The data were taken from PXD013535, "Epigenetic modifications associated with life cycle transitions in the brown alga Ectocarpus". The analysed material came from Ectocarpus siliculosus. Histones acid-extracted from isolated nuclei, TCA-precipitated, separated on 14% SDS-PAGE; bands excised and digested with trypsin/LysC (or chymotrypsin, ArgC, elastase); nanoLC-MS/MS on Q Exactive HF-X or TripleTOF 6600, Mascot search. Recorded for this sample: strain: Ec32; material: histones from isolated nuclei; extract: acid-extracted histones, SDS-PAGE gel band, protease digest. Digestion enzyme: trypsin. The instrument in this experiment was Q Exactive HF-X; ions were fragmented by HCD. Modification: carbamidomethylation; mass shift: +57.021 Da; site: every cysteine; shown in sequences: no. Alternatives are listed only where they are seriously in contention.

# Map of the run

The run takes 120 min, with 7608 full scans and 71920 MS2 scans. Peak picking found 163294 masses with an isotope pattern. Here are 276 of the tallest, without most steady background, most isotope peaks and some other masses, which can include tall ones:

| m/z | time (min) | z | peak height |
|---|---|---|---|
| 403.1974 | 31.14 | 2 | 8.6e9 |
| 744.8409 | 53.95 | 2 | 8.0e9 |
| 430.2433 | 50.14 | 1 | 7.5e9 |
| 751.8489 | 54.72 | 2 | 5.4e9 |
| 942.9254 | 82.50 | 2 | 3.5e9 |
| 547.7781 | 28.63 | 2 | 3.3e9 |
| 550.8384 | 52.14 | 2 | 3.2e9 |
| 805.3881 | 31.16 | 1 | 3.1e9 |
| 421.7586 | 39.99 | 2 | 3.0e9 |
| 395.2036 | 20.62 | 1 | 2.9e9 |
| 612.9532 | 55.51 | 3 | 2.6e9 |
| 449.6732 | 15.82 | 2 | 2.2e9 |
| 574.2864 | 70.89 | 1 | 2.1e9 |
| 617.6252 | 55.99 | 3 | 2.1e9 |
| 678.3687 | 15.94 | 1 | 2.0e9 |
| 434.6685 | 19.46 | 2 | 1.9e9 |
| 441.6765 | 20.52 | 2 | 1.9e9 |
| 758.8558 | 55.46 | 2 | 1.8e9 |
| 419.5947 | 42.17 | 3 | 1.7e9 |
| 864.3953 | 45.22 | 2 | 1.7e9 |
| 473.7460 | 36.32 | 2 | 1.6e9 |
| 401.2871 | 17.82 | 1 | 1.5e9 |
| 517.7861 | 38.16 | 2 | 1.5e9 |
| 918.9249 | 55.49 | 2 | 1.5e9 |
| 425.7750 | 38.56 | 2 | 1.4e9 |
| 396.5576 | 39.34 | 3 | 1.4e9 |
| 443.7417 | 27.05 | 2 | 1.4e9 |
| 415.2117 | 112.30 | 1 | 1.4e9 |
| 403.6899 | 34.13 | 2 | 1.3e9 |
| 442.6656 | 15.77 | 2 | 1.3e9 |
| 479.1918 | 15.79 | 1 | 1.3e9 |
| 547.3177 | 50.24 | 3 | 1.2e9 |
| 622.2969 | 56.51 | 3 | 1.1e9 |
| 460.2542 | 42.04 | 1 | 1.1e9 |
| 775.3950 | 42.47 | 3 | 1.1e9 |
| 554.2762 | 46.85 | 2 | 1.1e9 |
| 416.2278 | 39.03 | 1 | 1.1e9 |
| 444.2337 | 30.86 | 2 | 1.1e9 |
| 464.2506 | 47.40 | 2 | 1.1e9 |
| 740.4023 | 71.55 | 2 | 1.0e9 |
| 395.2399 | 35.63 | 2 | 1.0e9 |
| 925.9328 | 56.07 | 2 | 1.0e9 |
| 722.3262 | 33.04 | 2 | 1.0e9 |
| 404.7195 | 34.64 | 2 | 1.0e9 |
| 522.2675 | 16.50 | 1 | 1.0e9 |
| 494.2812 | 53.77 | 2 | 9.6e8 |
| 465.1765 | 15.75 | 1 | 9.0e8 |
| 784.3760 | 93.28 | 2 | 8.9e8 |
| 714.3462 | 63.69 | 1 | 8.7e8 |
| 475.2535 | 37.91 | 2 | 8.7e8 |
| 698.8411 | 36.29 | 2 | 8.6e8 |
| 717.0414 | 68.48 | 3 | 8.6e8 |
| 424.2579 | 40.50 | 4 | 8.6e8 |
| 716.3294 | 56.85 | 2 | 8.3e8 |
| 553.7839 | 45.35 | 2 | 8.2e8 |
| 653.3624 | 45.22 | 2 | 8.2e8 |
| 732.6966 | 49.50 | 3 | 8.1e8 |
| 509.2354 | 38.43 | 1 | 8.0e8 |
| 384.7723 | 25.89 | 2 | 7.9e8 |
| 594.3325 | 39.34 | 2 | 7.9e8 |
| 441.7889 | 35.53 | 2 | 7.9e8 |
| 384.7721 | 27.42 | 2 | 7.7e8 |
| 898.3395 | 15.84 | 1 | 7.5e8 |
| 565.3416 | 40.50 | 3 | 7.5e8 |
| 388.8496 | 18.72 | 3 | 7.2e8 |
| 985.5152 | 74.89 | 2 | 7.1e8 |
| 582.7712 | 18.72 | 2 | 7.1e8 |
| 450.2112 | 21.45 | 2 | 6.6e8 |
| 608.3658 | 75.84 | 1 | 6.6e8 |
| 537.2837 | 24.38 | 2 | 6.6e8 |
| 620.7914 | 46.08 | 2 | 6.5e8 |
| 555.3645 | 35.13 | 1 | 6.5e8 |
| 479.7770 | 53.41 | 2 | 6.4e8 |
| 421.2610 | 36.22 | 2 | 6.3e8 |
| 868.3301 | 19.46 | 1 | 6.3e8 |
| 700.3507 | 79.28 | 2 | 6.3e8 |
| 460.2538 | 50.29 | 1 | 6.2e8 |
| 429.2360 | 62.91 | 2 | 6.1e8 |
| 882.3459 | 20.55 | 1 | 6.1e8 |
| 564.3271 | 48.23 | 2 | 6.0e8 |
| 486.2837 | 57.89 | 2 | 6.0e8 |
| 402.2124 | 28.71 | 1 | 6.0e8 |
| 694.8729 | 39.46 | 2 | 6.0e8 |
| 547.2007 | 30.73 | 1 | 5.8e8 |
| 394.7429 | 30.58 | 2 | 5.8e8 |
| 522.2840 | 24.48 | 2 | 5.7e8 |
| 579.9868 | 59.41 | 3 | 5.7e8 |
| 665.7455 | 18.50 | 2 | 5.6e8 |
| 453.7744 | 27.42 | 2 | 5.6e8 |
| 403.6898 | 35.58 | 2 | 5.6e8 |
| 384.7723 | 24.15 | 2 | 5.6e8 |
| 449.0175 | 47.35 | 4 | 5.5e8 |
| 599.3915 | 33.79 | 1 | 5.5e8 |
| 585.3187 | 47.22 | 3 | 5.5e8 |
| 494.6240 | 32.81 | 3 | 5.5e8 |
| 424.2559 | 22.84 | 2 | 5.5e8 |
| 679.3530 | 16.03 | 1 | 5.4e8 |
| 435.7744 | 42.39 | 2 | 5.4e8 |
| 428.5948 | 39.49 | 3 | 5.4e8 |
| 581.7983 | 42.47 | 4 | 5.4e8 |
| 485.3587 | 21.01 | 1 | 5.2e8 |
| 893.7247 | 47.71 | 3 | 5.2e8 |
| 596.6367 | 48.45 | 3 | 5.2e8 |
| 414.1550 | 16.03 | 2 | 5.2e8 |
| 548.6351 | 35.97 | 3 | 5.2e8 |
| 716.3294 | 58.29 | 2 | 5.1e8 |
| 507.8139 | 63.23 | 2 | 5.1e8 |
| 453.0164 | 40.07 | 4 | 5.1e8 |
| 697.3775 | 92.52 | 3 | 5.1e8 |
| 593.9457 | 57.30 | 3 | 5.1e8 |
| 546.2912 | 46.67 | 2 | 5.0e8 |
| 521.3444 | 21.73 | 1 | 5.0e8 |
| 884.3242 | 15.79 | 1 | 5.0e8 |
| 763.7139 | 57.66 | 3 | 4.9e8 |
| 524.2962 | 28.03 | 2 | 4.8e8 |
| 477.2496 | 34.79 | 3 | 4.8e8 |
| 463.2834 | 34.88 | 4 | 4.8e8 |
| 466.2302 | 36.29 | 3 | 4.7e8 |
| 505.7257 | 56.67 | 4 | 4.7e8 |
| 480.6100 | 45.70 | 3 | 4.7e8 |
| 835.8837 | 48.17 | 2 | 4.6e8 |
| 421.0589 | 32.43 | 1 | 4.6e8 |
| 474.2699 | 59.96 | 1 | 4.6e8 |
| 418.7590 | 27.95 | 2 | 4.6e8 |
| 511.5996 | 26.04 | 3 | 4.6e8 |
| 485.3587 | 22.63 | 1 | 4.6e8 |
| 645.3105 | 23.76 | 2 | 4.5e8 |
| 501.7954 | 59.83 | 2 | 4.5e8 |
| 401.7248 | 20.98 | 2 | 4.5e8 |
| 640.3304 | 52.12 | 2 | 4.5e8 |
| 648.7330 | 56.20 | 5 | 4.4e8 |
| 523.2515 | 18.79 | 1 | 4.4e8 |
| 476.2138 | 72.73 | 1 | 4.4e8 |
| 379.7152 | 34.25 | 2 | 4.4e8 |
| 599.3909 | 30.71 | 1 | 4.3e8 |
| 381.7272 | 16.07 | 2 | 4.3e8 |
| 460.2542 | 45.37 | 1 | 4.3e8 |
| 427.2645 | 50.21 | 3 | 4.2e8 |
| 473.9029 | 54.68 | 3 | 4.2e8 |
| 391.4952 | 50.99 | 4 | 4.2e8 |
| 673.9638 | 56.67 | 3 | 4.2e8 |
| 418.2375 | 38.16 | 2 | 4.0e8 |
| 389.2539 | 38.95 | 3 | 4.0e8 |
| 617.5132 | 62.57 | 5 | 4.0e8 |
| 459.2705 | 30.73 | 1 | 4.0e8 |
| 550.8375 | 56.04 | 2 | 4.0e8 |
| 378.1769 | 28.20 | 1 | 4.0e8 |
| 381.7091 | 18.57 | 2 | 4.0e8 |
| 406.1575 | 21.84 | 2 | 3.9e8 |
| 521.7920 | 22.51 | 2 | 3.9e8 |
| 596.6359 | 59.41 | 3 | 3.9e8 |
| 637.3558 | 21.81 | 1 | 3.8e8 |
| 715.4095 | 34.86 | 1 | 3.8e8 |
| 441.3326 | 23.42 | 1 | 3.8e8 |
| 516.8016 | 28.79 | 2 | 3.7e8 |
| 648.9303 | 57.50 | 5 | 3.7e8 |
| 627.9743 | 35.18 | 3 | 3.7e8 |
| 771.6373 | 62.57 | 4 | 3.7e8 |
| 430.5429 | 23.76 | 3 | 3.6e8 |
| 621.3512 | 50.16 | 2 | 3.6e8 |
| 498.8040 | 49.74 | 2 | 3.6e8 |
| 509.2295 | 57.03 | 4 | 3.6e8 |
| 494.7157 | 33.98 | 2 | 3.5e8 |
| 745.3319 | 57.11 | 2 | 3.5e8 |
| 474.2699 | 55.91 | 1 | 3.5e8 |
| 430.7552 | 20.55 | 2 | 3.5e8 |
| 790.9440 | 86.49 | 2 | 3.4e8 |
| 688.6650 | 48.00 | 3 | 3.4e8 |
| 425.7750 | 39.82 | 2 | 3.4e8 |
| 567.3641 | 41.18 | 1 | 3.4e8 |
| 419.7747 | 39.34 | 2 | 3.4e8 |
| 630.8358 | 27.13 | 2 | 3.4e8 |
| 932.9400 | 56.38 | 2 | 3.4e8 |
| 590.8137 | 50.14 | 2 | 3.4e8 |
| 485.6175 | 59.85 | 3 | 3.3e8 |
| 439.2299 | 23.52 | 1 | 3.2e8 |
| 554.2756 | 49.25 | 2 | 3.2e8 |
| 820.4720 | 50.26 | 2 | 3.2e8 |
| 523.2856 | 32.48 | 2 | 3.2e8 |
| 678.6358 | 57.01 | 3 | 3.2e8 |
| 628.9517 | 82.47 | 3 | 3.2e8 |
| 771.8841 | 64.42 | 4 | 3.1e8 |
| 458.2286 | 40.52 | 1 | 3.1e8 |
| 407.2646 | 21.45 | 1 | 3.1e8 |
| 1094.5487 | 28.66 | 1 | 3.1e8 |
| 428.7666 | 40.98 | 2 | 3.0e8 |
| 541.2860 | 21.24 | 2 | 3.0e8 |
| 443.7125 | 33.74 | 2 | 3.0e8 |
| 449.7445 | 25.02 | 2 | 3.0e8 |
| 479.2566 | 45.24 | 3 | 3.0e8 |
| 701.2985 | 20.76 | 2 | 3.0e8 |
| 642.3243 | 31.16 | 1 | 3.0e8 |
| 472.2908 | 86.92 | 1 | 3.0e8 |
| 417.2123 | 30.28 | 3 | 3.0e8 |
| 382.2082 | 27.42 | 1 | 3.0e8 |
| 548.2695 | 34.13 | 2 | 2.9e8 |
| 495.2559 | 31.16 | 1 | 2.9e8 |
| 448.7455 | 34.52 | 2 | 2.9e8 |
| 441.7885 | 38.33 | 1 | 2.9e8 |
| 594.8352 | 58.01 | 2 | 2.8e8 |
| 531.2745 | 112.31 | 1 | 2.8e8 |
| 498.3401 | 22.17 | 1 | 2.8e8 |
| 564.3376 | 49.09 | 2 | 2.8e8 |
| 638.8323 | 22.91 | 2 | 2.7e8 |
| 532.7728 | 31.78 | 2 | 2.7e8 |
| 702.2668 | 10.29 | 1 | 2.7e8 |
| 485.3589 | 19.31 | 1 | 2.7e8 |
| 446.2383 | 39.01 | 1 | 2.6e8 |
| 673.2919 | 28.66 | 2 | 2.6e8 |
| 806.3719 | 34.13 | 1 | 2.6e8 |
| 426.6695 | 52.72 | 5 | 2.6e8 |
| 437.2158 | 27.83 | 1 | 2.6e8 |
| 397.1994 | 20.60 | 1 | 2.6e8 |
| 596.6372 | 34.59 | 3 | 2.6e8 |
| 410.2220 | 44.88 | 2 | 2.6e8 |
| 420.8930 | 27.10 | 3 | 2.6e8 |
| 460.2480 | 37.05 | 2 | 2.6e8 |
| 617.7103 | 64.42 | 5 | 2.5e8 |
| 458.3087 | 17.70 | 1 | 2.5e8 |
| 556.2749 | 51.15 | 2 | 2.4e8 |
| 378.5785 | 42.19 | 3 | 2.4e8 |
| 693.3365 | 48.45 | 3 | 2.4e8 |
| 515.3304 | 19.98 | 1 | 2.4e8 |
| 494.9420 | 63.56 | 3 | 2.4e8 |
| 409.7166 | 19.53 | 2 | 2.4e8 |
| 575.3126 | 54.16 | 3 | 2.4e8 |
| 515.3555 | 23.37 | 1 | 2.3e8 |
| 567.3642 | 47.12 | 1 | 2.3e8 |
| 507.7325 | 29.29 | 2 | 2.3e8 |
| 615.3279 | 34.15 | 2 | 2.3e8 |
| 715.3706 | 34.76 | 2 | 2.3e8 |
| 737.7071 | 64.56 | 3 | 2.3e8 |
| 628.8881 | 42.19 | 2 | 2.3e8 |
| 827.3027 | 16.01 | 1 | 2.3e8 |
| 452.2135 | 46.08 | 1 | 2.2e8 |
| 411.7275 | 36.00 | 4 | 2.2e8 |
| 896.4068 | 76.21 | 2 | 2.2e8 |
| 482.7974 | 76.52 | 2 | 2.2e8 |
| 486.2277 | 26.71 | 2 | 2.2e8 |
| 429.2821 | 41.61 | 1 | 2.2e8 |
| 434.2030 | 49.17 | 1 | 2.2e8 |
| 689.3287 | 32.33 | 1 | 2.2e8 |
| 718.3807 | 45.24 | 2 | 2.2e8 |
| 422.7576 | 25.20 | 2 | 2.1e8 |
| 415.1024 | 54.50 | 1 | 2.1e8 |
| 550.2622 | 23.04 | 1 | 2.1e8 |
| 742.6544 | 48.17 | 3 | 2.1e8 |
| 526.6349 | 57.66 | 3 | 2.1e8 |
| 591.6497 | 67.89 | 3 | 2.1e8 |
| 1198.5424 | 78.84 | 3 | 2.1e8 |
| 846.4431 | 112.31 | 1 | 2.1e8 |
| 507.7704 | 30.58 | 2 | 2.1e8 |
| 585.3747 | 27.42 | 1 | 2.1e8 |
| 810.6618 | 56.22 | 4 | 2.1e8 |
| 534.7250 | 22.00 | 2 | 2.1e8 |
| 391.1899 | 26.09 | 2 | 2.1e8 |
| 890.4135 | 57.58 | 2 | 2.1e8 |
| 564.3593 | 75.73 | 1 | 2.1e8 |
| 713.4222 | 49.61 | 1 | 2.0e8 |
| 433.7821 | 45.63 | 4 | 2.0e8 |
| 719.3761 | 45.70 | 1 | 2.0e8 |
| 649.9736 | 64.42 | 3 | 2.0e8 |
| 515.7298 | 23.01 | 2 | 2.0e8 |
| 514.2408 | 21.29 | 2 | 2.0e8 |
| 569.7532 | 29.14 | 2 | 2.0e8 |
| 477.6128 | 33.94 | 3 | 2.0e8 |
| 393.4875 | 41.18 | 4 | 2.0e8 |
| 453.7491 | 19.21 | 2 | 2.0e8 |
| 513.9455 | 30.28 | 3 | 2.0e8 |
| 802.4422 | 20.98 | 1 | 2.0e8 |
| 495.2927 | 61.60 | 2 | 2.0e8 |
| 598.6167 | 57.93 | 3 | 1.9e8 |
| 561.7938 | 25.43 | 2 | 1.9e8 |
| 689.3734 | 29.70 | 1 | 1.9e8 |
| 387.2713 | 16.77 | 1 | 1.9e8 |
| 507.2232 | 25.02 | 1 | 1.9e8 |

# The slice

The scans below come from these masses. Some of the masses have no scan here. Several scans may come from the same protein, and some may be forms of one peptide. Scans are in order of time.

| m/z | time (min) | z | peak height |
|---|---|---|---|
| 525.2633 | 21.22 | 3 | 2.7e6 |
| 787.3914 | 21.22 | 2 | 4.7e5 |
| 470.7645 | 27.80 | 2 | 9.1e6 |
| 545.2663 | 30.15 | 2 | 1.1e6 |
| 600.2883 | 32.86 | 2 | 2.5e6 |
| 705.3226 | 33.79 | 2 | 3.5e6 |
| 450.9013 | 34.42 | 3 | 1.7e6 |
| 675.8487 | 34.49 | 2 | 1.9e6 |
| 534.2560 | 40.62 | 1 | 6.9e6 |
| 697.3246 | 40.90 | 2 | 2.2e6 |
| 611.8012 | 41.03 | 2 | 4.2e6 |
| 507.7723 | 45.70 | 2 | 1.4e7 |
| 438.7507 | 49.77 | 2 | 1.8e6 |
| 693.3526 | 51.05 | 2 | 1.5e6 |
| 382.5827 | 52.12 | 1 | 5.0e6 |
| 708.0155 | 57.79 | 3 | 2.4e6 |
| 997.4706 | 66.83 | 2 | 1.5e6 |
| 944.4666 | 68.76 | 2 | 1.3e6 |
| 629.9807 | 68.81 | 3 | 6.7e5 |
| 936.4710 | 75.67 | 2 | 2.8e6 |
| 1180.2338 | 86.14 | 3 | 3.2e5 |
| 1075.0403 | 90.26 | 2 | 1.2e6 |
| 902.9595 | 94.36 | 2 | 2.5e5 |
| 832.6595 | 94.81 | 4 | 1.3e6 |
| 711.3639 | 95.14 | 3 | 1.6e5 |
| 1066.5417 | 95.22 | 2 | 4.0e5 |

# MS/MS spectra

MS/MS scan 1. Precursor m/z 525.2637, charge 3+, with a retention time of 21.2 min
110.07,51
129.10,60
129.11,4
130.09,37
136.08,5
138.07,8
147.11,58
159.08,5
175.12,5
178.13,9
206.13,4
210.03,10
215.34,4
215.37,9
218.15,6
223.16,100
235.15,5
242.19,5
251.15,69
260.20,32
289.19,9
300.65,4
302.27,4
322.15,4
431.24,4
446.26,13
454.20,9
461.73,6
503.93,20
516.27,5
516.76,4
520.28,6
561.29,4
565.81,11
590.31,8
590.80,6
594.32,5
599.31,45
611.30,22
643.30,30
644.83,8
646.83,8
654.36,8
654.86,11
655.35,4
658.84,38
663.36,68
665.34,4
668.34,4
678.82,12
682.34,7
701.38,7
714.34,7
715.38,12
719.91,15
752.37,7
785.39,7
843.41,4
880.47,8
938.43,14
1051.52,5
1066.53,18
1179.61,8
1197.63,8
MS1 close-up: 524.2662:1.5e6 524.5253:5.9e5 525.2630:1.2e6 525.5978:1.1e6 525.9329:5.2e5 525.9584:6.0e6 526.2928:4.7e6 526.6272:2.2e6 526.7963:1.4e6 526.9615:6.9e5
Putative peptide: RGDRDM(ox)QPVVDAAK
Confidence: 90%
Protein: Uncharacterized protein (Esi_0016_0019, D7FLH0)
Peak identities:
129.10 → y1-H2O
147.11 → y1
130.09 → y1-NH3
643.30 → b11²⁺
503.93 → p-CH4SO³⁺
678.82 → b12²⁺
289.19 → y3
714.34 → b13²⁺
218.15 → y2
129.11 → a1
300.65 → b5²⁺

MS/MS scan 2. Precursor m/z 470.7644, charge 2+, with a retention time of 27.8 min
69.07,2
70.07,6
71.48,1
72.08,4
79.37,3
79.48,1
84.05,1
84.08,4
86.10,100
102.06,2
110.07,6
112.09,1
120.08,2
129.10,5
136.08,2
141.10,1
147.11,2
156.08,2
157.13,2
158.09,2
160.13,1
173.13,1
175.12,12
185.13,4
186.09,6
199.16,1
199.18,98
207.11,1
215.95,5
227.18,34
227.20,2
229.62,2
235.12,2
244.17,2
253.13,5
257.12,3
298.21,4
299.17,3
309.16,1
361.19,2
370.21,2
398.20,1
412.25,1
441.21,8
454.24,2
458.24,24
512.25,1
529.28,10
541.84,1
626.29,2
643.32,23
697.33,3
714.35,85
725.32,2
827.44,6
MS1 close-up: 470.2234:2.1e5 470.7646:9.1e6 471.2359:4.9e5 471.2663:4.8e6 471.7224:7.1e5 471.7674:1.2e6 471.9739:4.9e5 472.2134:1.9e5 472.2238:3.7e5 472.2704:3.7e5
Putative peptide: IIANAPGER
Confidence: 90%
Next best: LLANAPADR, 10%
Protein: Uncharacterized protein (Esi_0016_0019, D7FLH0)
Peak identities for the leading candidate:
86.10 → immonium L/I
199.18 → a2
714.35 → y7
227.18 → b2
458.24 → y4
643.32 → y6
175.12 → y1
529.28 → y5
441.21 → y4-NH3
70.07 → immonium P
827.44 → y8
186.09 → internal-AN
298.21 → b3
185.13 → internal-IA
697.33 → y7-NH3
257.12 → internal-ANA
299.17 → internal-IAN
229.62 → y4²⁺
157.13 → internal-IA-CO
370.21 → internal-IANA
102.06 → immonium E
158.09 → y1-NH3
626.29 → y6-NH3
361.19 → y3
84.05 → immonium E-H2O
112.09 → immonium R-NH3
512.25 → y5-NH3
412.25 → b4

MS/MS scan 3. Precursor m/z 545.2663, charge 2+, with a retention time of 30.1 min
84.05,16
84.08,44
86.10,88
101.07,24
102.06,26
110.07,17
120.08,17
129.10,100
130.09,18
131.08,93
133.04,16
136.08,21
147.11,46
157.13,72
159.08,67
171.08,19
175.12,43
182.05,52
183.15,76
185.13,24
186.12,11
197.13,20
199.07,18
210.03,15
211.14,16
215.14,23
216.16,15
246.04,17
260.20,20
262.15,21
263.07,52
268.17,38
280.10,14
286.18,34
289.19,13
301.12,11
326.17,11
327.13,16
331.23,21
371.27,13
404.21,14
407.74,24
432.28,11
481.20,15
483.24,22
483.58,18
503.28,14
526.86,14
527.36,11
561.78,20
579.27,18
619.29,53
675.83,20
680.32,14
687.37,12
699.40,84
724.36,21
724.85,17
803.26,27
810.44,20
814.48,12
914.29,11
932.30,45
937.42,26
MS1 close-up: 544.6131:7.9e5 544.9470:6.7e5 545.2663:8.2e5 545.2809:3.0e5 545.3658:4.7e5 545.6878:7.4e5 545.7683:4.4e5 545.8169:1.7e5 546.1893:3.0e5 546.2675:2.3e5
Putative peptide: DM(ox)QPVVDAAK
Confidence: 90%
Protein: Uncharacterized protein (Esi_0016_0019, D7FLH0)
Peak identities:
129.10 → y1-H2O
699.40 → y7
263.07 → b2
147.11 → y1
84.08 → immonium K-NH3
101.07 → immonium Q
810.44 → y8-NH3
130.09 → y1-NH3
199.07 → b2-CH4SO
84.05 → immonium Q-NH3
327.13 → b3-CH4SO
404.21 → y4
503.28 → y5
289.19 → y3

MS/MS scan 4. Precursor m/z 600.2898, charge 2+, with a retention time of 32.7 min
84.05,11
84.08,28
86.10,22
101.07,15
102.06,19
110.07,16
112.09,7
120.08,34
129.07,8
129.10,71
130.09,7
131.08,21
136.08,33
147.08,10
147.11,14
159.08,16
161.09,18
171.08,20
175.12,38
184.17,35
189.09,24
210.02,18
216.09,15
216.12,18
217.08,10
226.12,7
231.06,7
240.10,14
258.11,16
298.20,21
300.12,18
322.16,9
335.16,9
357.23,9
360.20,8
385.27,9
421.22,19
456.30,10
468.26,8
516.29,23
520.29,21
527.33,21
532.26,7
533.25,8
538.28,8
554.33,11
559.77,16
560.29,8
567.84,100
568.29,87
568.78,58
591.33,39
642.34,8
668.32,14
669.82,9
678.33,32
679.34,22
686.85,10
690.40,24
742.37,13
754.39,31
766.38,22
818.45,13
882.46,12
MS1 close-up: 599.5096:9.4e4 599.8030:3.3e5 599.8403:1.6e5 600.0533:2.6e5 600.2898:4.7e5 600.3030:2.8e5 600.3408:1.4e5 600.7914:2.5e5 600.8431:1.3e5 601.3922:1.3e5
Putative peptide: TSEQYAVVM(ox)R
Confidence: 99%
Protein: Uncharacterized protein (Esi_0016_0019, D7FLH0)
Peak identities:
568.29 → p-CH4SO²⁺
591.33 → y5
175.12 → y1
136.08 → immonium Y
754.39 → y6
189.09 → b2
690.40 → y6-CH4SO
520.29 → y4
527.33 → y5-CH4SO
171.08 → b2-H2O
421.22 → y3
102.06 → immonium E
161.09 → a2
300.12 → b3-H2O
101.07 → immonium Q
818.45 → y7-CH4SO
882.46 → y7
84.05 → immonium E-H2O
456.30 → y4-CH4SO
322.16 → y2
357.23 → y3-CH4SO
112.09 → immonium R-NH3

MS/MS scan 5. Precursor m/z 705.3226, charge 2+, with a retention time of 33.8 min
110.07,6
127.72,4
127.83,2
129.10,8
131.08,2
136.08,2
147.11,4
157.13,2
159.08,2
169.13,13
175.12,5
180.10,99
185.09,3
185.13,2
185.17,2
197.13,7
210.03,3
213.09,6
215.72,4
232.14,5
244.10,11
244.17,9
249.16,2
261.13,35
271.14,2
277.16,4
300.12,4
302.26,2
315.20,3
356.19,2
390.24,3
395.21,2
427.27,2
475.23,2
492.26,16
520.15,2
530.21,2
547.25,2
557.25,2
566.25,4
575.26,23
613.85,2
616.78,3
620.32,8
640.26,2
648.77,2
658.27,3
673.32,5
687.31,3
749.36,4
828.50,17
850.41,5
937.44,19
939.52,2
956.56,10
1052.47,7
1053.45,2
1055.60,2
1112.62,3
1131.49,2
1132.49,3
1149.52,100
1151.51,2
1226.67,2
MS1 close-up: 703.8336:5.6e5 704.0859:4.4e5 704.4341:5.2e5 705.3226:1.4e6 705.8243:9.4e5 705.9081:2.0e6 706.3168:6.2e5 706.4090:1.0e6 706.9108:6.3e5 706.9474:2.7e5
Putative peptide: LM(ox)PDSTEQPYGR
Confidence: 99%
Protein: Uncharacterized protein (Esi_0016_0019, D7FLH0)
Peak identities:
1149.52 → y10
261.13 → b2
575.26 → y10²⁺
937.44 → y8
492.26 → y4
620.32 → y5
1052.47 → y9
197.13 → b2-CH4SO
213.09 → internal-PD
175.12 → y1
673.32 → p-CH4SO²⁺
850.41 → y7
232.14 → y2
749.36 → y6
300.12 → internal-PDS
566.25 → y10-H2O²⁺
658.27 → internal-PDSTEQ
185.09 → internal-PD-CO
1132.49 → y10-NH3
136.08 → immonium Y
475.23 → y4-NH3
395.21 → y3
530.21 → internal-PDSTE

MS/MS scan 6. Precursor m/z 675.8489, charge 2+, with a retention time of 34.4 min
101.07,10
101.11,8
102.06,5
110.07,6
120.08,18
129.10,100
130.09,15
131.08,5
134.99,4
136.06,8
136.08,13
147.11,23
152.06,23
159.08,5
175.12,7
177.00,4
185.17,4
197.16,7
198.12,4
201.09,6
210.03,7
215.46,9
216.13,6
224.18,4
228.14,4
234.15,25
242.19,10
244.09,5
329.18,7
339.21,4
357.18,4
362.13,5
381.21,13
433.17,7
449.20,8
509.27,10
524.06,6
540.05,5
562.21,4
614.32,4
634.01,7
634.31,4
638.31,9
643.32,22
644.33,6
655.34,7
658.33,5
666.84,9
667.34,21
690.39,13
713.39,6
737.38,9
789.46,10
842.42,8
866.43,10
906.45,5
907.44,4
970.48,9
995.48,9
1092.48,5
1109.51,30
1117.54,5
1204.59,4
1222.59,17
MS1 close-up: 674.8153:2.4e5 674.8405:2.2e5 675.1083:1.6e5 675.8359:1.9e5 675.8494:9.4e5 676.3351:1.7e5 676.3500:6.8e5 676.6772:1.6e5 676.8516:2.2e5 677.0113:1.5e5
Putative peptide: KLNEEVEQFSK
Confidence: 99%
Protein: Uncharacterized protein (Esi_0016_0019, D7FLH0)
Peak identities:
129.10 → y1-H2O
1109.51 → y9
234.15 → y2
147.11 → y1
667.34 → p-NH3²⁺
120.08 → immonium F
1222.59 → y10
130.09 → y1-NH3
381.21 → y3
101.07 → immonium Q
866.43 → y7
242.19 → b2
509.27 → y4
995.48 → y8
638.31 → y5
666.84 → p-H2O²⁺
970.48 → b8
737.38 → y6
842.42 → b7
101.11 → a1
713.39 → b6
216.13 → y2-H2O
1117.54 → b9
1092.48 → y9-NH3
102.06 → immonium E
244.09 → internal-NE
224.18 → b2-H2O
1204.59 → b10
339.21 → b3-NH3
614.32 → b5
357.18 → internal-LNE
228.14 → internal-LN

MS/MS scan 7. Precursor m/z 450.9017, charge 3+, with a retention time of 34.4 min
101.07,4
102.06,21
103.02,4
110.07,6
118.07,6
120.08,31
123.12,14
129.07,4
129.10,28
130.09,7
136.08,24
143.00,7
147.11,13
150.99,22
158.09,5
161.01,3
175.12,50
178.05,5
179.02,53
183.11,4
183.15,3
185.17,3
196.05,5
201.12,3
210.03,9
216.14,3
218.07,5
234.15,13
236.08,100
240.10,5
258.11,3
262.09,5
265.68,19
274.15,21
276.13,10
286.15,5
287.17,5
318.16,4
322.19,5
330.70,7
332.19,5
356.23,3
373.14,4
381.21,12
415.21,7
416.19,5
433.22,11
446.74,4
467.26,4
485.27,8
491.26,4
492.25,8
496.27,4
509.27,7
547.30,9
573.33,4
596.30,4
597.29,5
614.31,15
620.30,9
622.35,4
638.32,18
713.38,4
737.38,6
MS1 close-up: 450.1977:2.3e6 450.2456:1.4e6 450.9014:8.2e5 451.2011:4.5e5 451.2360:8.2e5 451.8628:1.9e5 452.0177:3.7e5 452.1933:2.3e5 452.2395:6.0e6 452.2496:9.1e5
Same neutral mass as scan 6, in a different charge state and at about the same time. The peaks in common include scan 6's b5, b6, y1, y2, y3, y4, y5 and y6.
Putative peptide: KLNEEVEQFSK
Confidence: 99%
Protein: Uncharacterized protein (Esi_0016_0019, D7FLH0)
Peak identities:
120.08 → immonium F
129.10 → y1-H2O
102.06 → immonium E
638.32 → y5
614.31 → b5
147.11 → y1
234.15 → y2
381.21 → y3
620.30 → y5-H2O
485.27 → b4
492.25 → y4-NH3
509.27 → y4
130.09 → y1-NH3
737.38 → y6
597.29 → b5-NH3
101.07 → immonium Q
373.14 → internal-NEE
596.30 → b5-H2O
467.26 → b4-H2O
713.38 → b6
491.26 → y4-H2O
216.14 → y2-H2O
356.23 → b3

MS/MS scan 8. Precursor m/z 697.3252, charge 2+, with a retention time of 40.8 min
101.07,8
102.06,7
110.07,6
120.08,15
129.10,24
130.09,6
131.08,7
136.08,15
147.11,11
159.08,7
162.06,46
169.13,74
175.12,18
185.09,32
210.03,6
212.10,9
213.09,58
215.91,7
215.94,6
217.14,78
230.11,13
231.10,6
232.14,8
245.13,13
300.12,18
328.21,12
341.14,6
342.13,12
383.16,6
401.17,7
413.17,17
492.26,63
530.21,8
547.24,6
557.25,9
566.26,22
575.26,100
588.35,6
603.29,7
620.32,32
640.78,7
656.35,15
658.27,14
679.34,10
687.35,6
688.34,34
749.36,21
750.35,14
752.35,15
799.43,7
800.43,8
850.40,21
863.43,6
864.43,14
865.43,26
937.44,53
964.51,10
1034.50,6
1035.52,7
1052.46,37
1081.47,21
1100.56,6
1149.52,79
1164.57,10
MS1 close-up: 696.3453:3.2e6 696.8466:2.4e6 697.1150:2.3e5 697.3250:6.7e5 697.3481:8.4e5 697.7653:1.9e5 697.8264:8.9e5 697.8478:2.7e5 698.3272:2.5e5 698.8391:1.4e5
Relative to scan 5, this peptide measures about 15.99 Da lighter. Shared peaks include that scan's y4, y5, y6, y7, y8, y9, y10 and y10²⁺. Shifted by that mass: scan 5's b2 to 245.13.
Putative peptide: LMPDSTEQPYGR
Confidence: 99%
Protein: Uncharacterized protein (Esi_0016_0019, D7FLH0)
Peak identities:
575.26 → y10²⁺
1149.52 → y10
217.14 → a2
492.26 → y4
213.09 → internal-PD
937.44 → y8
1052.46 → y9
620.32 → y5
185.09 → internal-PD-CO
566.26 → y10-H2O²⁺
850.40 → y7
749.36 → y6
300.12 → internal-PDS
175.12 → y1
136.08 → immonium Y
658.27 → internal-PDSTEQ
245.13 → b2
232.14 → y2
530.21 → internal-PDSTE
101.07 → immonium Q
401.17 → internal-PDST
102.06 → immonium E
640.78 → y11²⁺
603.29 → y5-NH3
231.10 → internal-TE

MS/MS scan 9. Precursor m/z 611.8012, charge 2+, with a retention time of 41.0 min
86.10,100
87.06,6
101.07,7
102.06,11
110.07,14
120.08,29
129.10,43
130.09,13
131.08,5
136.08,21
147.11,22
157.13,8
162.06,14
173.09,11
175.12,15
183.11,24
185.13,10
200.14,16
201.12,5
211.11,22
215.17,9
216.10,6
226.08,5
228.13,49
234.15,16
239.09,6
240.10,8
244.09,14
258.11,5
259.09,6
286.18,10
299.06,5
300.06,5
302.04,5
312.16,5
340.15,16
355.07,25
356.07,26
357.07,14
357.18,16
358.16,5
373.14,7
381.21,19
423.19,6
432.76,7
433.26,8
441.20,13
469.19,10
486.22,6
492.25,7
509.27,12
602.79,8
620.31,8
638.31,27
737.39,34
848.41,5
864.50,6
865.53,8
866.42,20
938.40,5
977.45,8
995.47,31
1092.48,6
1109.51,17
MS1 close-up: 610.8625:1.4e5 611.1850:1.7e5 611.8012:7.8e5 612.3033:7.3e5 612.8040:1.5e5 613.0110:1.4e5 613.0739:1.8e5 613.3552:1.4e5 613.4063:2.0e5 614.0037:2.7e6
Compared with scan 6, this peptide measures about 128.10 Da lighter. The peaks in common include scan 6's y2, y3, y4, y5, y6, y7, y8 and y9. Shifted by that mass: that scan's b5 to 486.22 (b4 here).
Putative peptide: LNEEVEQFSK
Confidence: 99%
Protein: Uncharacterized protein (Esi_0016_0019, D7FLH0)
Peak identities:
86.10 → immonium L/I
228.13 → b2
129.10 → y1-H2O
737.39 → y6
995.47 → y8
120.08 → immonium F
638.31 → y5
147.11 → y1
211.11 → b2-NH3
866.42 → y7
381.21 → y3
1109.51 → y9
357.18 → b3
340.15 → b3-NH3
200.14 → a2
234.15 → y2
244.09 → internal-NE
130.09 → y1-NH3
509.27 → y4
102.06 → immonium E
469.19 → b4-NH3
977.45 → y8-H2O
620.31 → y5-H2O
240.10 → internal-EQ-H2O
101.07 → immonium Q
373.14 → internal-NEE
492.25 → y4-NH3
216.10 → internal-NE-CO
486.22 → b4
1092.48 → y9-NH3
87.06 → immonium N
259.09 → internal-EE
358.16 → internal-EEV
226.08 → internal-NE-H2O
848.41 → y7-H2O
258.11 → internal-EQ

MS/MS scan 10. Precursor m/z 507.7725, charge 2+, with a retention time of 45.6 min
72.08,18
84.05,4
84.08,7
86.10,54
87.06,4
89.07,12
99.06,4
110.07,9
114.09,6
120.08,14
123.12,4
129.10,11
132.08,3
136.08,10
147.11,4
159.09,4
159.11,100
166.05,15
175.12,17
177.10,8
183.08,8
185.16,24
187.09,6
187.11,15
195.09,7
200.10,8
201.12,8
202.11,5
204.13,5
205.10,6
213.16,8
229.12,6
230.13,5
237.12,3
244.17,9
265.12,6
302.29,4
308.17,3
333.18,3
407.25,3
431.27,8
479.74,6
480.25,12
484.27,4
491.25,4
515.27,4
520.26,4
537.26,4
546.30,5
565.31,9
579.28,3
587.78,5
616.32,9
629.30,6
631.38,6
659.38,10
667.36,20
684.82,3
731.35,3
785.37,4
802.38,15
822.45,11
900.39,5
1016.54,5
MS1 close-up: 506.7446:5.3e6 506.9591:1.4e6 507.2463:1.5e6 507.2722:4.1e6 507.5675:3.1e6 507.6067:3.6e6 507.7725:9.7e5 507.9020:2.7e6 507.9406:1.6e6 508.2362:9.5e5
Putative peptide: LVADTPGWR
Confidence: 99%
Protein: Uncharacterized protein (Esi_0016_0019, D7FLH0)
Peak identities:
86.10 → immonium L/I
185.16 → a2
72.08 → immonium V
175.12 → y1
802.38 → y7
616.32 → y5
213.16 → b2
515.27 → y4
159.09 → immonium W
731.35 → y6
Apparently also in the isolation window: SVGFIGHYLDQKR, 3+, precursor 507.27. Ions: b2 187.11, y3 431.27, y4 546.30, y5 659.38, y6 822.45

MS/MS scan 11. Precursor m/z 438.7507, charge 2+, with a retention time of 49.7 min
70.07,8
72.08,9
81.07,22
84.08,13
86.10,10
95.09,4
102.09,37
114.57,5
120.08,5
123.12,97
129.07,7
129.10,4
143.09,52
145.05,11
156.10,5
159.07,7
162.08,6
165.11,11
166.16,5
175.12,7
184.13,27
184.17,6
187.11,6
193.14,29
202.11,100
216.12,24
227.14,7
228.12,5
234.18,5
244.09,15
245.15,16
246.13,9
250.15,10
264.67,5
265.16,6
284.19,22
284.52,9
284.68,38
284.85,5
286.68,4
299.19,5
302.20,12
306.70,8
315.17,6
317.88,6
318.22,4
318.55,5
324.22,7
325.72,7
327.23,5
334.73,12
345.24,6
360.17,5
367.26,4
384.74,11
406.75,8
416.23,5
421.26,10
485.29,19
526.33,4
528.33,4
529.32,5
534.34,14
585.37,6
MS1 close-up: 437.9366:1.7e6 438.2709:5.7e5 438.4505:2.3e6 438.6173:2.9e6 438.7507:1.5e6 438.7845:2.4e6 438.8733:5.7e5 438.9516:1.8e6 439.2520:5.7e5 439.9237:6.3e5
Putative peptide: AGDVIVFR
Confidence: 90%
Protein: Uncharacterized protein (Esi_0016_0019, D7FLH0)
Peak identities:
244.09 → b3
534.34 → y4
421.26 → y3
86.10 → immonium L/I
72.08 → immonium V
129.07 → b2
175.12 → y1
120.08 → immonium F

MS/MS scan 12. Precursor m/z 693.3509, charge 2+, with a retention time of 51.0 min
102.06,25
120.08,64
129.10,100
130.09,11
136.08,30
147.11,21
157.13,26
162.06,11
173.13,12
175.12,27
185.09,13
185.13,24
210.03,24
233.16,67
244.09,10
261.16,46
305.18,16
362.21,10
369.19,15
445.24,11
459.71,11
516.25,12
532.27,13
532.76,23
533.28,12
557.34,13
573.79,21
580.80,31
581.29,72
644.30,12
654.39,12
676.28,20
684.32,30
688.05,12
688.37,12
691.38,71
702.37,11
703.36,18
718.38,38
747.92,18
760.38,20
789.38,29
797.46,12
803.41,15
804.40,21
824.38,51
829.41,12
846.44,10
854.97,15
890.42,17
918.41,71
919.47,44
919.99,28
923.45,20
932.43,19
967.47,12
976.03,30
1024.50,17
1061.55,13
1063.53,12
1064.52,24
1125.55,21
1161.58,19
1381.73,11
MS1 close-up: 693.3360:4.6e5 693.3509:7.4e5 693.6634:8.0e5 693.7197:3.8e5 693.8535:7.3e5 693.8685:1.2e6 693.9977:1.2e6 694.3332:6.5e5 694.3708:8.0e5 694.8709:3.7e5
Putative peptide: FLTTVGSM(ox)DIASK
Confidence: 99%
Protein: Uncharacterized protein (Esi_0016_0019, D7FLH0)
Peak identities:
129.10 → y1-H2O
233.16 → a2
120.08 → immonium F
824.38 → y8
261.16 → b2
1125.55 → y11
147.11 → y1
923.45 → y9
760.38 → y8-CH4SO
703.36 → y7-CH4SO
1024.50 → y10
305.18 → y3
1061.55 → y11-CH4SO
688.37 → b7-H2O
445.24 → b4-H2O
130.09 → y1-NH3
362.21 → b3

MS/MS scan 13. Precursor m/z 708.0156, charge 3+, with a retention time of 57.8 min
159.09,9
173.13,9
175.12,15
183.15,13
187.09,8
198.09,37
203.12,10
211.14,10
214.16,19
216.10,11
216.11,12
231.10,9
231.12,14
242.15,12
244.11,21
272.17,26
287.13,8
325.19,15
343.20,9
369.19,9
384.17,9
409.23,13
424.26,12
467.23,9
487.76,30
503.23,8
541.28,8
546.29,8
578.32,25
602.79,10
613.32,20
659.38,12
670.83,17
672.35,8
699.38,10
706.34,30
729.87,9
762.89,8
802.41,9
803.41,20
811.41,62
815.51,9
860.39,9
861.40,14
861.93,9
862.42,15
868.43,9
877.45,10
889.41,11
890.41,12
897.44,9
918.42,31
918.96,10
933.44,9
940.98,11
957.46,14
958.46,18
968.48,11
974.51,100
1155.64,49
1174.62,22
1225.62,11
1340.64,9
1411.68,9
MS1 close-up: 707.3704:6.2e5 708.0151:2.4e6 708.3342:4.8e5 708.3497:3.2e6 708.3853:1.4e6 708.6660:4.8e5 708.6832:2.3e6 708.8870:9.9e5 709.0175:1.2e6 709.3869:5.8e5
Putative peptide: GSAATEFDSTPNELQDALKK
Confidence: 90%
Protein: Uncharacterized protein (Esi_0016_0019, D7FLH0)
Peak identities:
1155.64 → y10
198.09 → b3-H2O
578.32 → y10²⁺
803.41 → y14²⁺
216.10 → b3
343.20 → y6-NH3²⁺
729.87 → y13²⁺
815.51 → y7
287.13 → b4

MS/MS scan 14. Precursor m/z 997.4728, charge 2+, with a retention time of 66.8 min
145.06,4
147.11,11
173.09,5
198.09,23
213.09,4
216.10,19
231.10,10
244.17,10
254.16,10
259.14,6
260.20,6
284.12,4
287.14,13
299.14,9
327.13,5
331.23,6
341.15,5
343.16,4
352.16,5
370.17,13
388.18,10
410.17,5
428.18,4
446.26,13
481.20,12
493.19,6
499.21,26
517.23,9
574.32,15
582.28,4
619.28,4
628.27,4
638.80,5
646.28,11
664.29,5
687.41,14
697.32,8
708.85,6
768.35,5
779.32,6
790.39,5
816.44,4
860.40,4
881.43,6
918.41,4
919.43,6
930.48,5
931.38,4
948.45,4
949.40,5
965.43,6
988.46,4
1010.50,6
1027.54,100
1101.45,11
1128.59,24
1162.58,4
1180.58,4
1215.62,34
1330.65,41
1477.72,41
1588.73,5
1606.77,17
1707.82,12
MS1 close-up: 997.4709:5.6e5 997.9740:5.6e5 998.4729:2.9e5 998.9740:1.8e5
Against scan 13, this peptide measures about 128.09 Da lighter. Recurring here: that scan's b3 and b4. Moved by the same mass: scan 13's y7 to 687.41 (y6 here), y10 to 1027.54 (y9 here).
Putative peptide: GSAATEFDSTPNELQDALK
Confidence: 99%
Protein: Uncharacterized protein (Esi_0016_0019, D7FLH0)
Peak identities:
1027.54 → y9
1477.72 → y13
1330.65 → y12
1215.62 → y11
499.21 → b6-H2O
1128.59 → y10
198.09 → b3-H2O
216.10 → b3
1606.77 → y14
574.32 → y5
687.41 → y6
446.26 → y4
287.14 → b4
370.17 → b5-H2O
1707.82 → y15
147.11 → y1
646.28 → b7-H2O
388.18 → b5
231.10 → internal-TE
517.23 → b6
697.32 → internal-PNELQD
260.20 → y2
331.23 → y3
259.14 → a4
493.19 → internal-TEFD
779.32 → b8
949.40 → b10-H2O
341.15 → internal-PNE
173.09 → internal-AT
664.29 → b7
930.48 → y8
816.44 → y7
988.46 → p-H2O²⁺
213.09 → internal-TE-H2O
145.06 → b2
582.28 → internal-PNELQ

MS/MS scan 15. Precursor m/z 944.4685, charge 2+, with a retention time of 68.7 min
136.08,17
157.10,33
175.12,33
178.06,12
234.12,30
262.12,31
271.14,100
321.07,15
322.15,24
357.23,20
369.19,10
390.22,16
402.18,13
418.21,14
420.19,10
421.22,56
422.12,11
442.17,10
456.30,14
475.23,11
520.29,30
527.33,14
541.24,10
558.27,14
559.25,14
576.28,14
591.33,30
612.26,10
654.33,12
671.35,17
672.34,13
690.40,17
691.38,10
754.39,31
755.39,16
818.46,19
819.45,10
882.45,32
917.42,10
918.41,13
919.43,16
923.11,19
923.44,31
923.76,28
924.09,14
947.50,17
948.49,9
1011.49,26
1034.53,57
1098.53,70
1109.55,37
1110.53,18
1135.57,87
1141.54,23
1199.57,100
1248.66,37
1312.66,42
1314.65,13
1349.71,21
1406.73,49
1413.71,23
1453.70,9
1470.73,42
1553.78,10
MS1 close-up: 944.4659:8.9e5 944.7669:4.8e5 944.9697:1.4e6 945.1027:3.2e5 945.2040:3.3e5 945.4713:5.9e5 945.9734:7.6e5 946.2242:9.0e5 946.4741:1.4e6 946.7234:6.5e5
Relative to scan 4, the neutral mass is about 688.36 Da heavier. Recurring here: that scan's y1, y2, y3, y4, y5, y6 and y7.
Putative peptide: GVNFGTLTSEQYAVVM(ox)R
Confidence: 99%
Protein: Uncharacterized protein (Esi_0016_0019, D7FLH0)
Peak identities:
1199.57 → y10
271.14 → b3
1135.57 → y10-CH4SO
1098.53 → y9
1034.53 → y9-CH4SO
421.22 → y3
1406.73 → y13-CH4SO
1312.66 → y11
1470.73 → y13
1248.66 → y11-CH4SO
175.12 → y1
157.10 → b2
882.45 → y7
262.12 → internal-NF
754.39 → y6
591.33 → y5
234.12 → internal-NF-CO
520.29 → y4
1011.49 → y8
322.15 → y2
1413.71 → y12
1349.71 → y12-CH4SO
357.23 → y3-CH4SO
818.46 → y7-CH4SO
671.35 → b7-H2O
136.08 → immonium Y
690.40 → y6-CH4SO
390.22 → a4
418.21 → b4
527.33 → y5-CH4SO
558.27 → b6-H2O
576.28 → b6
456.30 → y4-CH4SO
559.25 → b6-NH3
672.34 → b7-NH3
475.23 → b5
420.19 → internal-NFGT
1453.70 → y13-NH3

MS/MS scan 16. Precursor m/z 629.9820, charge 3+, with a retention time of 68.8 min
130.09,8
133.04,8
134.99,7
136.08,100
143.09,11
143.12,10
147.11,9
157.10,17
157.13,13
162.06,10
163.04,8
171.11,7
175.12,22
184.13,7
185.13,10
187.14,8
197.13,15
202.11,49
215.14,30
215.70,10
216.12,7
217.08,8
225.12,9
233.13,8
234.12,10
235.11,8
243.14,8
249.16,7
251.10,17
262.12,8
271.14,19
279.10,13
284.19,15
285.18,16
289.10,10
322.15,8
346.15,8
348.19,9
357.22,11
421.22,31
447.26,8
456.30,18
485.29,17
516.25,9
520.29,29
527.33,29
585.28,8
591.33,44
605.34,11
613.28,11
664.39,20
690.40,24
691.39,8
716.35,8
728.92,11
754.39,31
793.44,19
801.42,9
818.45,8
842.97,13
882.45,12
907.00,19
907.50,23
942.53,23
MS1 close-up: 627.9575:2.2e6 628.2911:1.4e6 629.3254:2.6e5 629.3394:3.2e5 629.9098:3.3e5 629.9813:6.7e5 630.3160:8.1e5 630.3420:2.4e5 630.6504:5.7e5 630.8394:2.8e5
Same neutral mass as scan 15, at another charge and at about the same time. The peaks in common include scan 15's b3, y1, y2, y3, y4, y5, y6 and y7.
Putative peptide: GVNFGTLTSEQYAVVM(ox)R
Confidence: 99%
Protein: Uncharacterized protein (Esi_0016_0019, D7FLH0)
Peak identities:
136.08 → immonium Y
591.33 → y5
754.39 → y6
421.22 → y3
527.33 → y5-CH4SO
520.29 → y4
690.40 → y6-CH4SO
175.12 → y1
271.14 → b3
456.30 → y4-CH4SO
157.10 → b2
882.45 → y7
357.22 → y3-CH4SO
322.15 → y2
818.45 → y7-CH4SO

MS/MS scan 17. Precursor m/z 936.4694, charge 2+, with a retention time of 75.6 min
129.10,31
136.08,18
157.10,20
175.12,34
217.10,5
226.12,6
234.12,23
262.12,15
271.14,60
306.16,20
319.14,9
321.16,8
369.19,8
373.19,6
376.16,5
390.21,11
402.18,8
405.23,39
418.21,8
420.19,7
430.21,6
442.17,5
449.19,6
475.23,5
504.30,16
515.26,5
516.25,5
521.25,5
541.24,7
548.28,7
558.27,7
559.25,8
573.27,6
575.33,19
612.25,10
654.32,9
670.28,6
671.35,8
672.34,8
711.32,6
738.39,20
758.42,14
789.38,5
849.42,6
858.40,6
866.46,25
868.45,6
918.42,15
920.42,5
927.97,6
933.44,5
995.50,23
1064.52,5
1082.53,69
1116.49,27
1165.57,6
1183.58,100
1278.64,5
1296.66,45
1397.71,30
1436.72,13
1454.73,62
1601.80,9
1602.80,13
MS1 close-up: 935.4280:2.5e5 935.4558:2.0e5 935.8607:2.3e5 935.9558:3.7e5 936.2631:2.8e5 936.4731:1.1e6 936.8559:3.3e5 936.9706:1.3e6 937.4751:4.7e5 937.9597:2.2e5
Against scan 15, the neutral mass is about 16.00 Da lighter. Recurring here: scan 15's b2, b3, b4, b5 and y1. Shifted by that mass: scan 15's y2 to 306.16, y3 to 405.23, y4 to 504.30, y5 to 575.33, y6 to 738.39.
Putative peptide: GVNFGTLTSEQYAVVMR
Confidence: 99%
Protein: Uncharacterized protein (Esi_0016_0019, D7FLH0)
Peak identities:
1183.58 → y10
1082.53 → y9
1454.73 → y13
271.14 → b3
1296.66 → y11
405.23 → y3
175.12 → y1
129.10 → a2
1397.71 → y12
866.46 → y7
234.12 → internal-NF-CO
995.50 → y8
157.10 → b2
738.39 → y6
306.16 → y2
575.33 → y5
136.08 → immonium Y
504.30 → y4
262.12 → internal-NF
1436.72 → y13-H2O
1602.80 → y14 iso1
390.21 → a4
1601.80 → y14
319.14 → internal-NFG
418.21 → b4
671.35 → b7-H2O
672.34 → b7-NH3
559.25 → b6-NH3
558.27 → b6-H2O
420.19 → internal-NFGT
1165.57 → y10-H2O
849.42 → y7-NH3
475.23 → b5
1278.64 → y11-H2O
1064.52 → y9-H2O

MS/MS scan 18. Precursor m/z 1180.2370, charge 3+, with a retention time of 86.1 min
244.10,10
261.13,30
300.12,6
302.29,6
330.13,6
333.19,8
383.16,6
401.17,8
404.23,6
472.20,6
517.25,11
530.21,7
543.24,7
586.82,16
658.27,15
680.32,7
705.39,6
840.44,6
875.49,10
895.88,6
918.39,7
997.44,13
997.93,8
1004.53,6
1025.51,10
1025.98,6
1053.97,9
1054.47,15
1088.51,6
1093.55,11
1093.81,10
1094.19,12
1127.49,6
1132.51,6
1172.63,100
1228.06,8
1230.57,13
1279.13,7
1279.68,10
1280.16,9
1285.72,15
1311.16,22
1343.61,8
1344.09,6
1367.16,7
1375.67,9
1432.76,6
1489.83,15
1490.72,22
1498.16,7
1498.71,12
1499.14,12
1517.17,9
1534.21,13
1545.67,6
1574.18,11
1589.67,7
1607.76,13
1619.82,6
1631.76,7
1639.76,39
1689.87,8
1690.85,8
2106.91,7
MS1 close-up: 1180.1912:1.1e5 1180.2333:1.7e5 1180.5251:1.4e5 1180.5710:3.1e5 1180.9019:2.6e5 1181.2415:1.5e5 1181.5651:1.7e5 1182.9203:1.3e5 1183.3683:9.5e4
Putative peptide: LM(ox)PDSTEQPYGRVPM(ox)DAEGFLPAEGITSLAWK
Confidence: 90%
Protein: Uncharacterized protein (Esi_0016_0019, D7FLH0)
Peak identities:
1172.63 → y11
1639.76 → y30²⁺
261.13 → b2
1311.16 → y24²⁺
1490.72 → b13
586.82 → y11²⁺
1285.72 → y12
658.27 → internal-PDSTEQ
1054.47 → b19²⁺ iso1
1489.83 → y14
997.44 → b9-H2O
875.49 → y8
1053.97 → b19²⁺
401.17 → internal-PDST
333.19 → y2
1689.87 → y16
530.21 → internal-PDSTE
918.39 → b8
2106.91 → b19
300.12 → internal-PDS
1127.49 → b20²⁺
705.39 → y6
1004.53 → y9
1432.76 → y13
404.23 → y3

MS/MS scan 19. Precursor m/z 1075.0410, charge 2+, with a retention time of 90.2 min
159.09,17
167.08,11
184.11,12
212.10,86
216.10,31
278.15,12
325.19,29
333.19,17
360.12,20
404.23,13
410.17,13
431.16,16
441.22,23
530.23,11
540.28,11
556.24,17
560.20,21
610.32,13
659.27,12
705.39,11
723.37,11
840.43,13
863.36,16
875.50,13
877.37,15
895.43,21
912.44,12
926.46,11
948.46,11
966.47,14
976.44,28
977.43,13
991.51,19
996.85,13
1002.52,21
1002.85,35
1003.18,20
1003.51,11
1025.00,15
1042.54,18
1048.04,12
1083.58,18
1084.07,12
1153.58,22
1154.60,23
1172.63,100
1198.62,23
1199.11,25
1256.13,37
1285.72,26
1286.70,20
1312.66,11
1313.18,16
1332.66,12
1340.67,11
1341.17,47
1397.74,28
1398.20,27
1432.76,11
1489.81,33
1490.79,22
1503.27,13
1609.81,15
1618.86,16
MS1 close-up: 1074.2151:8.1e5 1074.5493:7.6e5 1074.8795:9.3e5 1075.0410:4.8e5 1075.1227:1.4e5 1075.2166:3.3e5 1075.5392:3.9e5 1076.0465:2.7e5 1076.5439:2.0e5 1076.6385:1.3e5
Putative peptide: VPM(ox)DAEGFLPAEGITSLAWK picked at isotope +1
Confidence: 99%
Protein: Uncharacterized protein (Esi_0016_0019, D7FLH0)
Peak identities:
1172.63 → y11
1489.81 → y14
976.44 → b9
1285.72 → y12
1154.60 → y11-H2O
560.20 → internal-PM(ox)DAE
360.12 → internal-PM(ox)D
1042.54 → p-CH4SO²⁺
333.19 → y2
159.09 → immonium W
863.36 → b8
431.16 → internal-PM(ox)DA
1618.86 → y15
1025.00 → y19²⁺
875.50 → y8
404.23 → y3
659.27 → b6
912.44 → b9-CH4SO
530.23 → b5
1432.76 → y13
948.46 → a9
705.39 → y6

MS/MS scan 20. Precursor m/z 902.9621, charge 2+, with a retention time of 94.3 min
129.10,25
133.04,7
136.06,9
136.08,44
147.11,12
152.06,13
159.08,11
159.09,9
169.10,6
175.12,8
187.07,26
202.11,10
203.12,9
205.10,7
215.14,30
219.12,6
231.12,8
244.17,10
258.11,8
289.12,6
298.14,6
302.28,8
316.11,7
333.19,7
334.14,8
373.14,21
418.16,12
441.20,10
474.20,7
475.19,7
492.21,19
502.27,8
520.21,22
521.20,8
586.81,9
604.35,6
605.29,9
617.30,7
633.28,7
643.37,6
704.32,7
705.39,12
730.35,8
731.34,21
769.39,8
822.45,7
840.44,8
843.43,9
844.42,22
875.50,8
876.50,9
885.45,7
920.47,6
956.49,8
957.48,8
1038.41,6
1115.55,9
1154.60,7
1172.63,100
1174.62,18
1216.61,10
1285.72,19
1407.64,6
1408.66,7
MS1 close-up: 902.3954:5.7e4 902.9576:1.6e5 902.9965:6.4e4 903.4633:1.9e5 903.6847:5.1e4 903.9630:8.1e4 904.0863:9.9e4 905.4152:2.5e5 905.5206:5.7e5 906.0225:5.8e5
Against scan 18, this peptide measures about 1733.78 Da lighter. The peaks in common include that scan's y2, y6, y8, y11, y11²⁺ and y12.
Putative peptide: DAEGFLPAEGITSLAWK
Confidence: 99%
Protein: Uncharacterized protein (Esi_0016_0019, D7FLH0)
Peak identities:
1172.63 → y11
187.07 → b2
129.10 → y1-H2O
520.21 → b5
373.14 → b4
1285.72 → y12
492.21 → a5
147.11 → y1
705.39 → y6
159.08 → a2
605.29 → a6
159.09 → immonium W
876.50 → y8 iso1
586.81 → y11²⁺
334.14 → internal-EGF
875.50 → y8
730.35 → b7
258.11 → internal-AEG
316.11 → b3
333.19 → y2
1154.60 → y11-H2O
633.28 → b6
298.14 → internal-PAE
643.37 → y12²⁺
604.35 → y5

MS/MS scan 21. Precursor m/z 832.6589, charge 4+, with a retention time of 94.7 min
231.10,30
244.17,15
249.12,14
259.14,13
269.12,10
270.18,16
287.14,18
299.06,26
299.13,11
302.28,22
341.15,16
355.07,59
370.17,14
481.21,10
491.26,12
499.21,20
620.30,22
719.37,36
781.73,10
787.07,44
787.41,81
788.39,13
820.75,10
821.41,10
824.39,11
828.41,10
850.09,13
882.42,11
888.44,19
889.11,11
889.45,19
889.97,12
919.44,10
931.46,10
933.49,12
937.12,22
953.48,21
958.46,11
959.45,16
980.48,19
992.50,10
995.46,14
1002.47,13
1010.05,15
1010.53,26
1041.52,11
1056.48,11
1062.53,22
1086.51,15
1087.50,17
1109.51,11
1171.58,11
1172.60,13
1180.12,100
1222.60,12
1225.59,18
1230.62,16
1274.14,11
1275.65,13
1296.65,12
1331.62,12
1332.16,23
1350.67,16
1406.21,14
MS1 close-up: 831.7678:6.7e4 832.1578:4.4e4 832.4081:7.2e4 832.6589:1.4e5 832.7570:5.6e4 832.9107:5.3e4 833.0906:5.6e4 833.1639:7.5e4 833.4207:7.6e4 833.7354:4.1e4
Putative peptide: GSAATEFDSTPNELQDALKKLNEEVEQFSK picked at isotope +2
Confidence: 90%
Protein: Uncharacterized protein (Esi_0016_0019, D7FLH0)
Peak identities:
1180.12 → y20²⁺
787.41 → y20³⁺ iso1
787.07 → y20³⁺
719.37 → y6-H2O
620.30 → y5-H2O
937.12 → y24³⁺
953.48 → y16²⁺
499.21 → b6-H2O
889.45 → y15²⁺
287.14 → b4
1230.62 → b23²⁺
341.15 → internal-PNE
1350.67 → y11
1010.05 → y17²⁺
370.17 → b5-H2O
995.46 → y8
259.14 → a4
1222.60 → y10
491.26 → y4-H2O
1274.14 → y22²⁺
1171.58 → y20-NH3²⁺
1109.51 → y9
269.12 → b4-H2O
820.75 → b23³⁺

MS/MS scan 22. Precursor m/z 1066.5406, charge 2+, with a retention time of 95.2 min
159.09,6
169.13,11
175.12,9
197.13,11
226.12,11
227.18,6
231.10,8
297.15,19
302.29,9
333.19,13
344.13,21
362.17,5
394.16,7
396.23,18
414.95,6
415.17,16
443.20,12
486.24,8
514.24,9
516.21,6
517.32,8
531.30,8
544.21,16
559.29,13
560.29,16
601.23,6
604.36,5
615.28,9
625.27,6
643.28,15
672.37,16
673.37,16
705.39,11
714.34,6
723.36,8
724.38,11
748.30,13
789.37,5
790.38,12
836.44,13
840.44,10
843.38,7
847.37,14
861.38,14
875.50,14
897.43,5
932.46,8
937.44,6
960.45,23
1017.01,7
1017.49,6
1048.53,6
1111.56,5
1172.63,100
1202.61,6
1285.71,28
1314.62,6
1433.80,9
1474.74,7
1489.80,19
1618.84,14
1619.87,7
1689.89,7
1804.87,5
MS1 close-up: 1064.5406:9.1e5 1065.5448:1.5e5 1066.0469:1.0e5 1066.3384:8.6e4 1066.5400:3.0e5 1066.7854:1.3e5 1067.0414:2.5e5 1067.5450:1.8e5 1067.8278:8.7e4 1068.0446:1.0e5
Against scan 20, the neutral mass is about 327.16 Da heavier. Shared peaks include that scan's y2, y6, y8, y11 and y12. Moved by the same mass: that scan's b2 to 514.24 (b5 here), b3 to 643.28 (b6 here), b5 to 847.37 (b8 here), b6 to 960.45 (b9 here).
Putative peptide: VPMDAEGFLPAEGITSLAWK
Confidence: 99%
Protein: Uncharacterized protein (Esi_0016_0019, D7FLH0)
Peak identities:
1172.63 → y11
1285.71 → y12
960.45 → b9
344.13 → internal-PMD
1489.80 → y14
544.21 → internal-PMDAE
415.17 → internal-PMDA
643.28 → b6
847.37 → b8
1618.84 → y15
875.50 → y8
836.44 → y16-H2O²⁺
333.19 → y2
443.20 → b4
169.13 → a2
197.13 → b2
705.39 → y6
514.24 → b5
615.28 → a6
932.46 → a9
517.32 → y4
486.24 → a5
1017.01 → y19²⁺
1689.89 → y16
1314.62 → b13
601.23 → internal-PMDAEG
625.27 → b6-H2O
159.09 → immonium W

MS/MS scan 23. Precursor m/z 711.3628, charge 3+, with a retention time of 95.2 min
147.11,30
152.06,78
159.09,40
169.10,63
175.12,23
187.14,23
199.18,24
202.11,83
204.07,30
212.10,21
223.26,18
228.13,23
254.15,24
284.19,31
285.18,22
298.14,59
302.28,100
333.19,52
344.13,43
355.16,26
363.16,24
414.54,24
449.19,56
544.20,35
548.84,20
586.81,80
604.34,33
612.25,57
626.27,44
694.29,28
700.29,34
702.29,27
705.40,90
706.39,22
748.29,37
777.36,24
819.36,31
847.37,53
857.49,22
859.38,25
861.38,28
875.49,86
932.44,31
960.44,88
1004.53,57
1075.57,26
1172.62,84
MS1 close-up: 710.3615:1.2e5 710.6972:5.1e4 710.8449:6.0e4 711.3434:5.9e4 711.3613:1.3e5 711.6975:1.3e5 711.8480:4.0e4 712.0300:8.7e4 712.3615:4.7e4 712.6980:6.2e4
The same neutral mass as scan 22, at another charge and at about the same time. The peaks in common include scan 22's b8, b9, y2, y6, y8 and y11.
Putative peptide: VPMDAEGFLPAEGITSLAWK
Confidence: 99%
Protein: Uncharacterized protein (Esi_0016_0019, D7FLH0)
Peak identities:
705.40 → y6
960.44 → b9
875.49 → y8
1172.62 → y11
586.81 → y11²⁺
298.14 → internal-PAE
1004.53 → y9
847.37 → b8
333.19 → y2
344.13 → internal-PMD
159.09 → immonium W
544.20 → internal-PMDAE
700.29 → b7
604.34 → y5
932.44 → a9
819.36 → a8
147.11 → y1
355.16 → internal-PAEG
1075.57 → y10
857.49 → y8-H2O

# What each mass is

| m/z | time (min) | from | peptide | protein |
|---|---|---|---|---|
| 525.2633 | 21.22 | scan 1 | RGDRDM(ox)QPVVDAAK | Uncharacterized protein (D7FLH0) |
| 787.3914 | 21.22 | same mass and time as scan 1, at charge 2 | RGDRDM(ox)QPVVDAAK | Uncharacterized protein (D7FLH0) |
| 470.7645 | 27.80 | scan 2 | IIANAPGER | Uncharacterized protein (D7FLH0) |
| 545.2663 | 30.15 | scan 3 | DM(ox)QPVVDAAK | Uncharacterized protein (D7FLH0) |
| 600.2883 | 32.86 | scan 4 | TSEQYAVVM(ox)R | Uncharacterized protein (D7FLH0) |
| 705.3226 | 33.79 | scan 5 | LM(ox)PDSTEQPYGR | Uncharacterized protein (D7FLH0) |
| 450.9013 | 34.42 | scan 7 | KLNEEVEQFSK | Uncharacterized protein (D7FLH0) |
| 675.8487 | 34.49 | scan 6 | KLNEEVEQFSK | Uncharacterized protein (D7FLH0) |
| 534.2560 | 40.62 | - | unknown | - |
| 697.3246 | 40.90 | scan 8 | LMPDSTEQPYGR | Uncharacterized protein (D7FLH0) |
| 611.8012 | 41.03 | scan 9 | LNEEVEQFSK | Uncharacterized protein (D7FLH0) |
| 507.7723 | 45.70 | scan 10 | LVADTPGWR | Uncharacterized protein (D7FLH0) |
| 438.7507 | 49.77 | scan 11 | AGDVIVFR | Uncharacterized protein (D7FLH0) |
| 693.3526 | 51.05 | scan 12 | FLTTVGSM(ox)DIASK | Uncharacterized protein (D7FLH0) |
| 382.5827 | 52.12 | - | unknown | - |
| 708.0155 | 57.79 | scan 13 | GSAATEFDSTPNELQDALKK | Uncharacterized protein (D7FLH0) |
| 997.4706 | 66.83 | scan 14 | GSAATEFDSTPNELQDALK | Uncharacterized protein (D7FLH0) |
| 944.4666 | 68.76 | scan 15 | GVNFGTLTSEQYAVVM(ox)R | Uncharacterized protein (D7FLH0) |
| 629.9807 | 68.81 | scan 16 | GVNFGTLTSEQYAVVM(ox)R | Uncharacterized protein (D7FLH0) |
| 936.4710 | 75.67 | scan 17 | GVNFGTLTSEQYAVVMR | Uncharacterized protein (D7FLH0) |
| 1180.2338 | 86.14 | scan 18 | LM(ox)PDSTEQPYGRVPM(ox)DAEGFLPAEGITSLAWK | Uncharacterized protein (D7FLH0) |
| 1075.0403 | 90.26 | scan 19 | VPM(ox)DAEGFLPAEGITSLAWK picked at isotope +1 | Uncharacterized protein (D7FLH0) |
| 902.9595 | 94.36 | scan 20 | DAEGFLPAEGITSLAWK | Uncharacterized protein (D7FLH0) |
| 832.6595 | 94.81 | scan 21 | GSAATEFDSTPNELQDALKKLNEEVEQFSK picked at isotope +2 | Uncharacterized protein (D7FLH0) |
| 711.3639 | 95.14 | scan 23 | VPMDAEGFLPAEGITSLAWK | Uncharacterized protein (D7FLH0) |
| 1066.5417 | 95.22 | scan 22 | VPMDAEGFLPAEGITSLAWK | Uncharacterized protein (D7FLH0) |

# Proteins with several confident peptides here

- Scans 1, 2, 3, 4, 5, 6, 7, 8, 9, 10, 11, 12, 13, 14, 15, 16, 17, 18, 19, 20, 21, 22 and 23: 17 peptides of Uncharacterized protein (Esi_0016_0019, D7FLH0). These scans cover residues 113-120, 176-206, 291-299 and 308-391 of its 446 residues.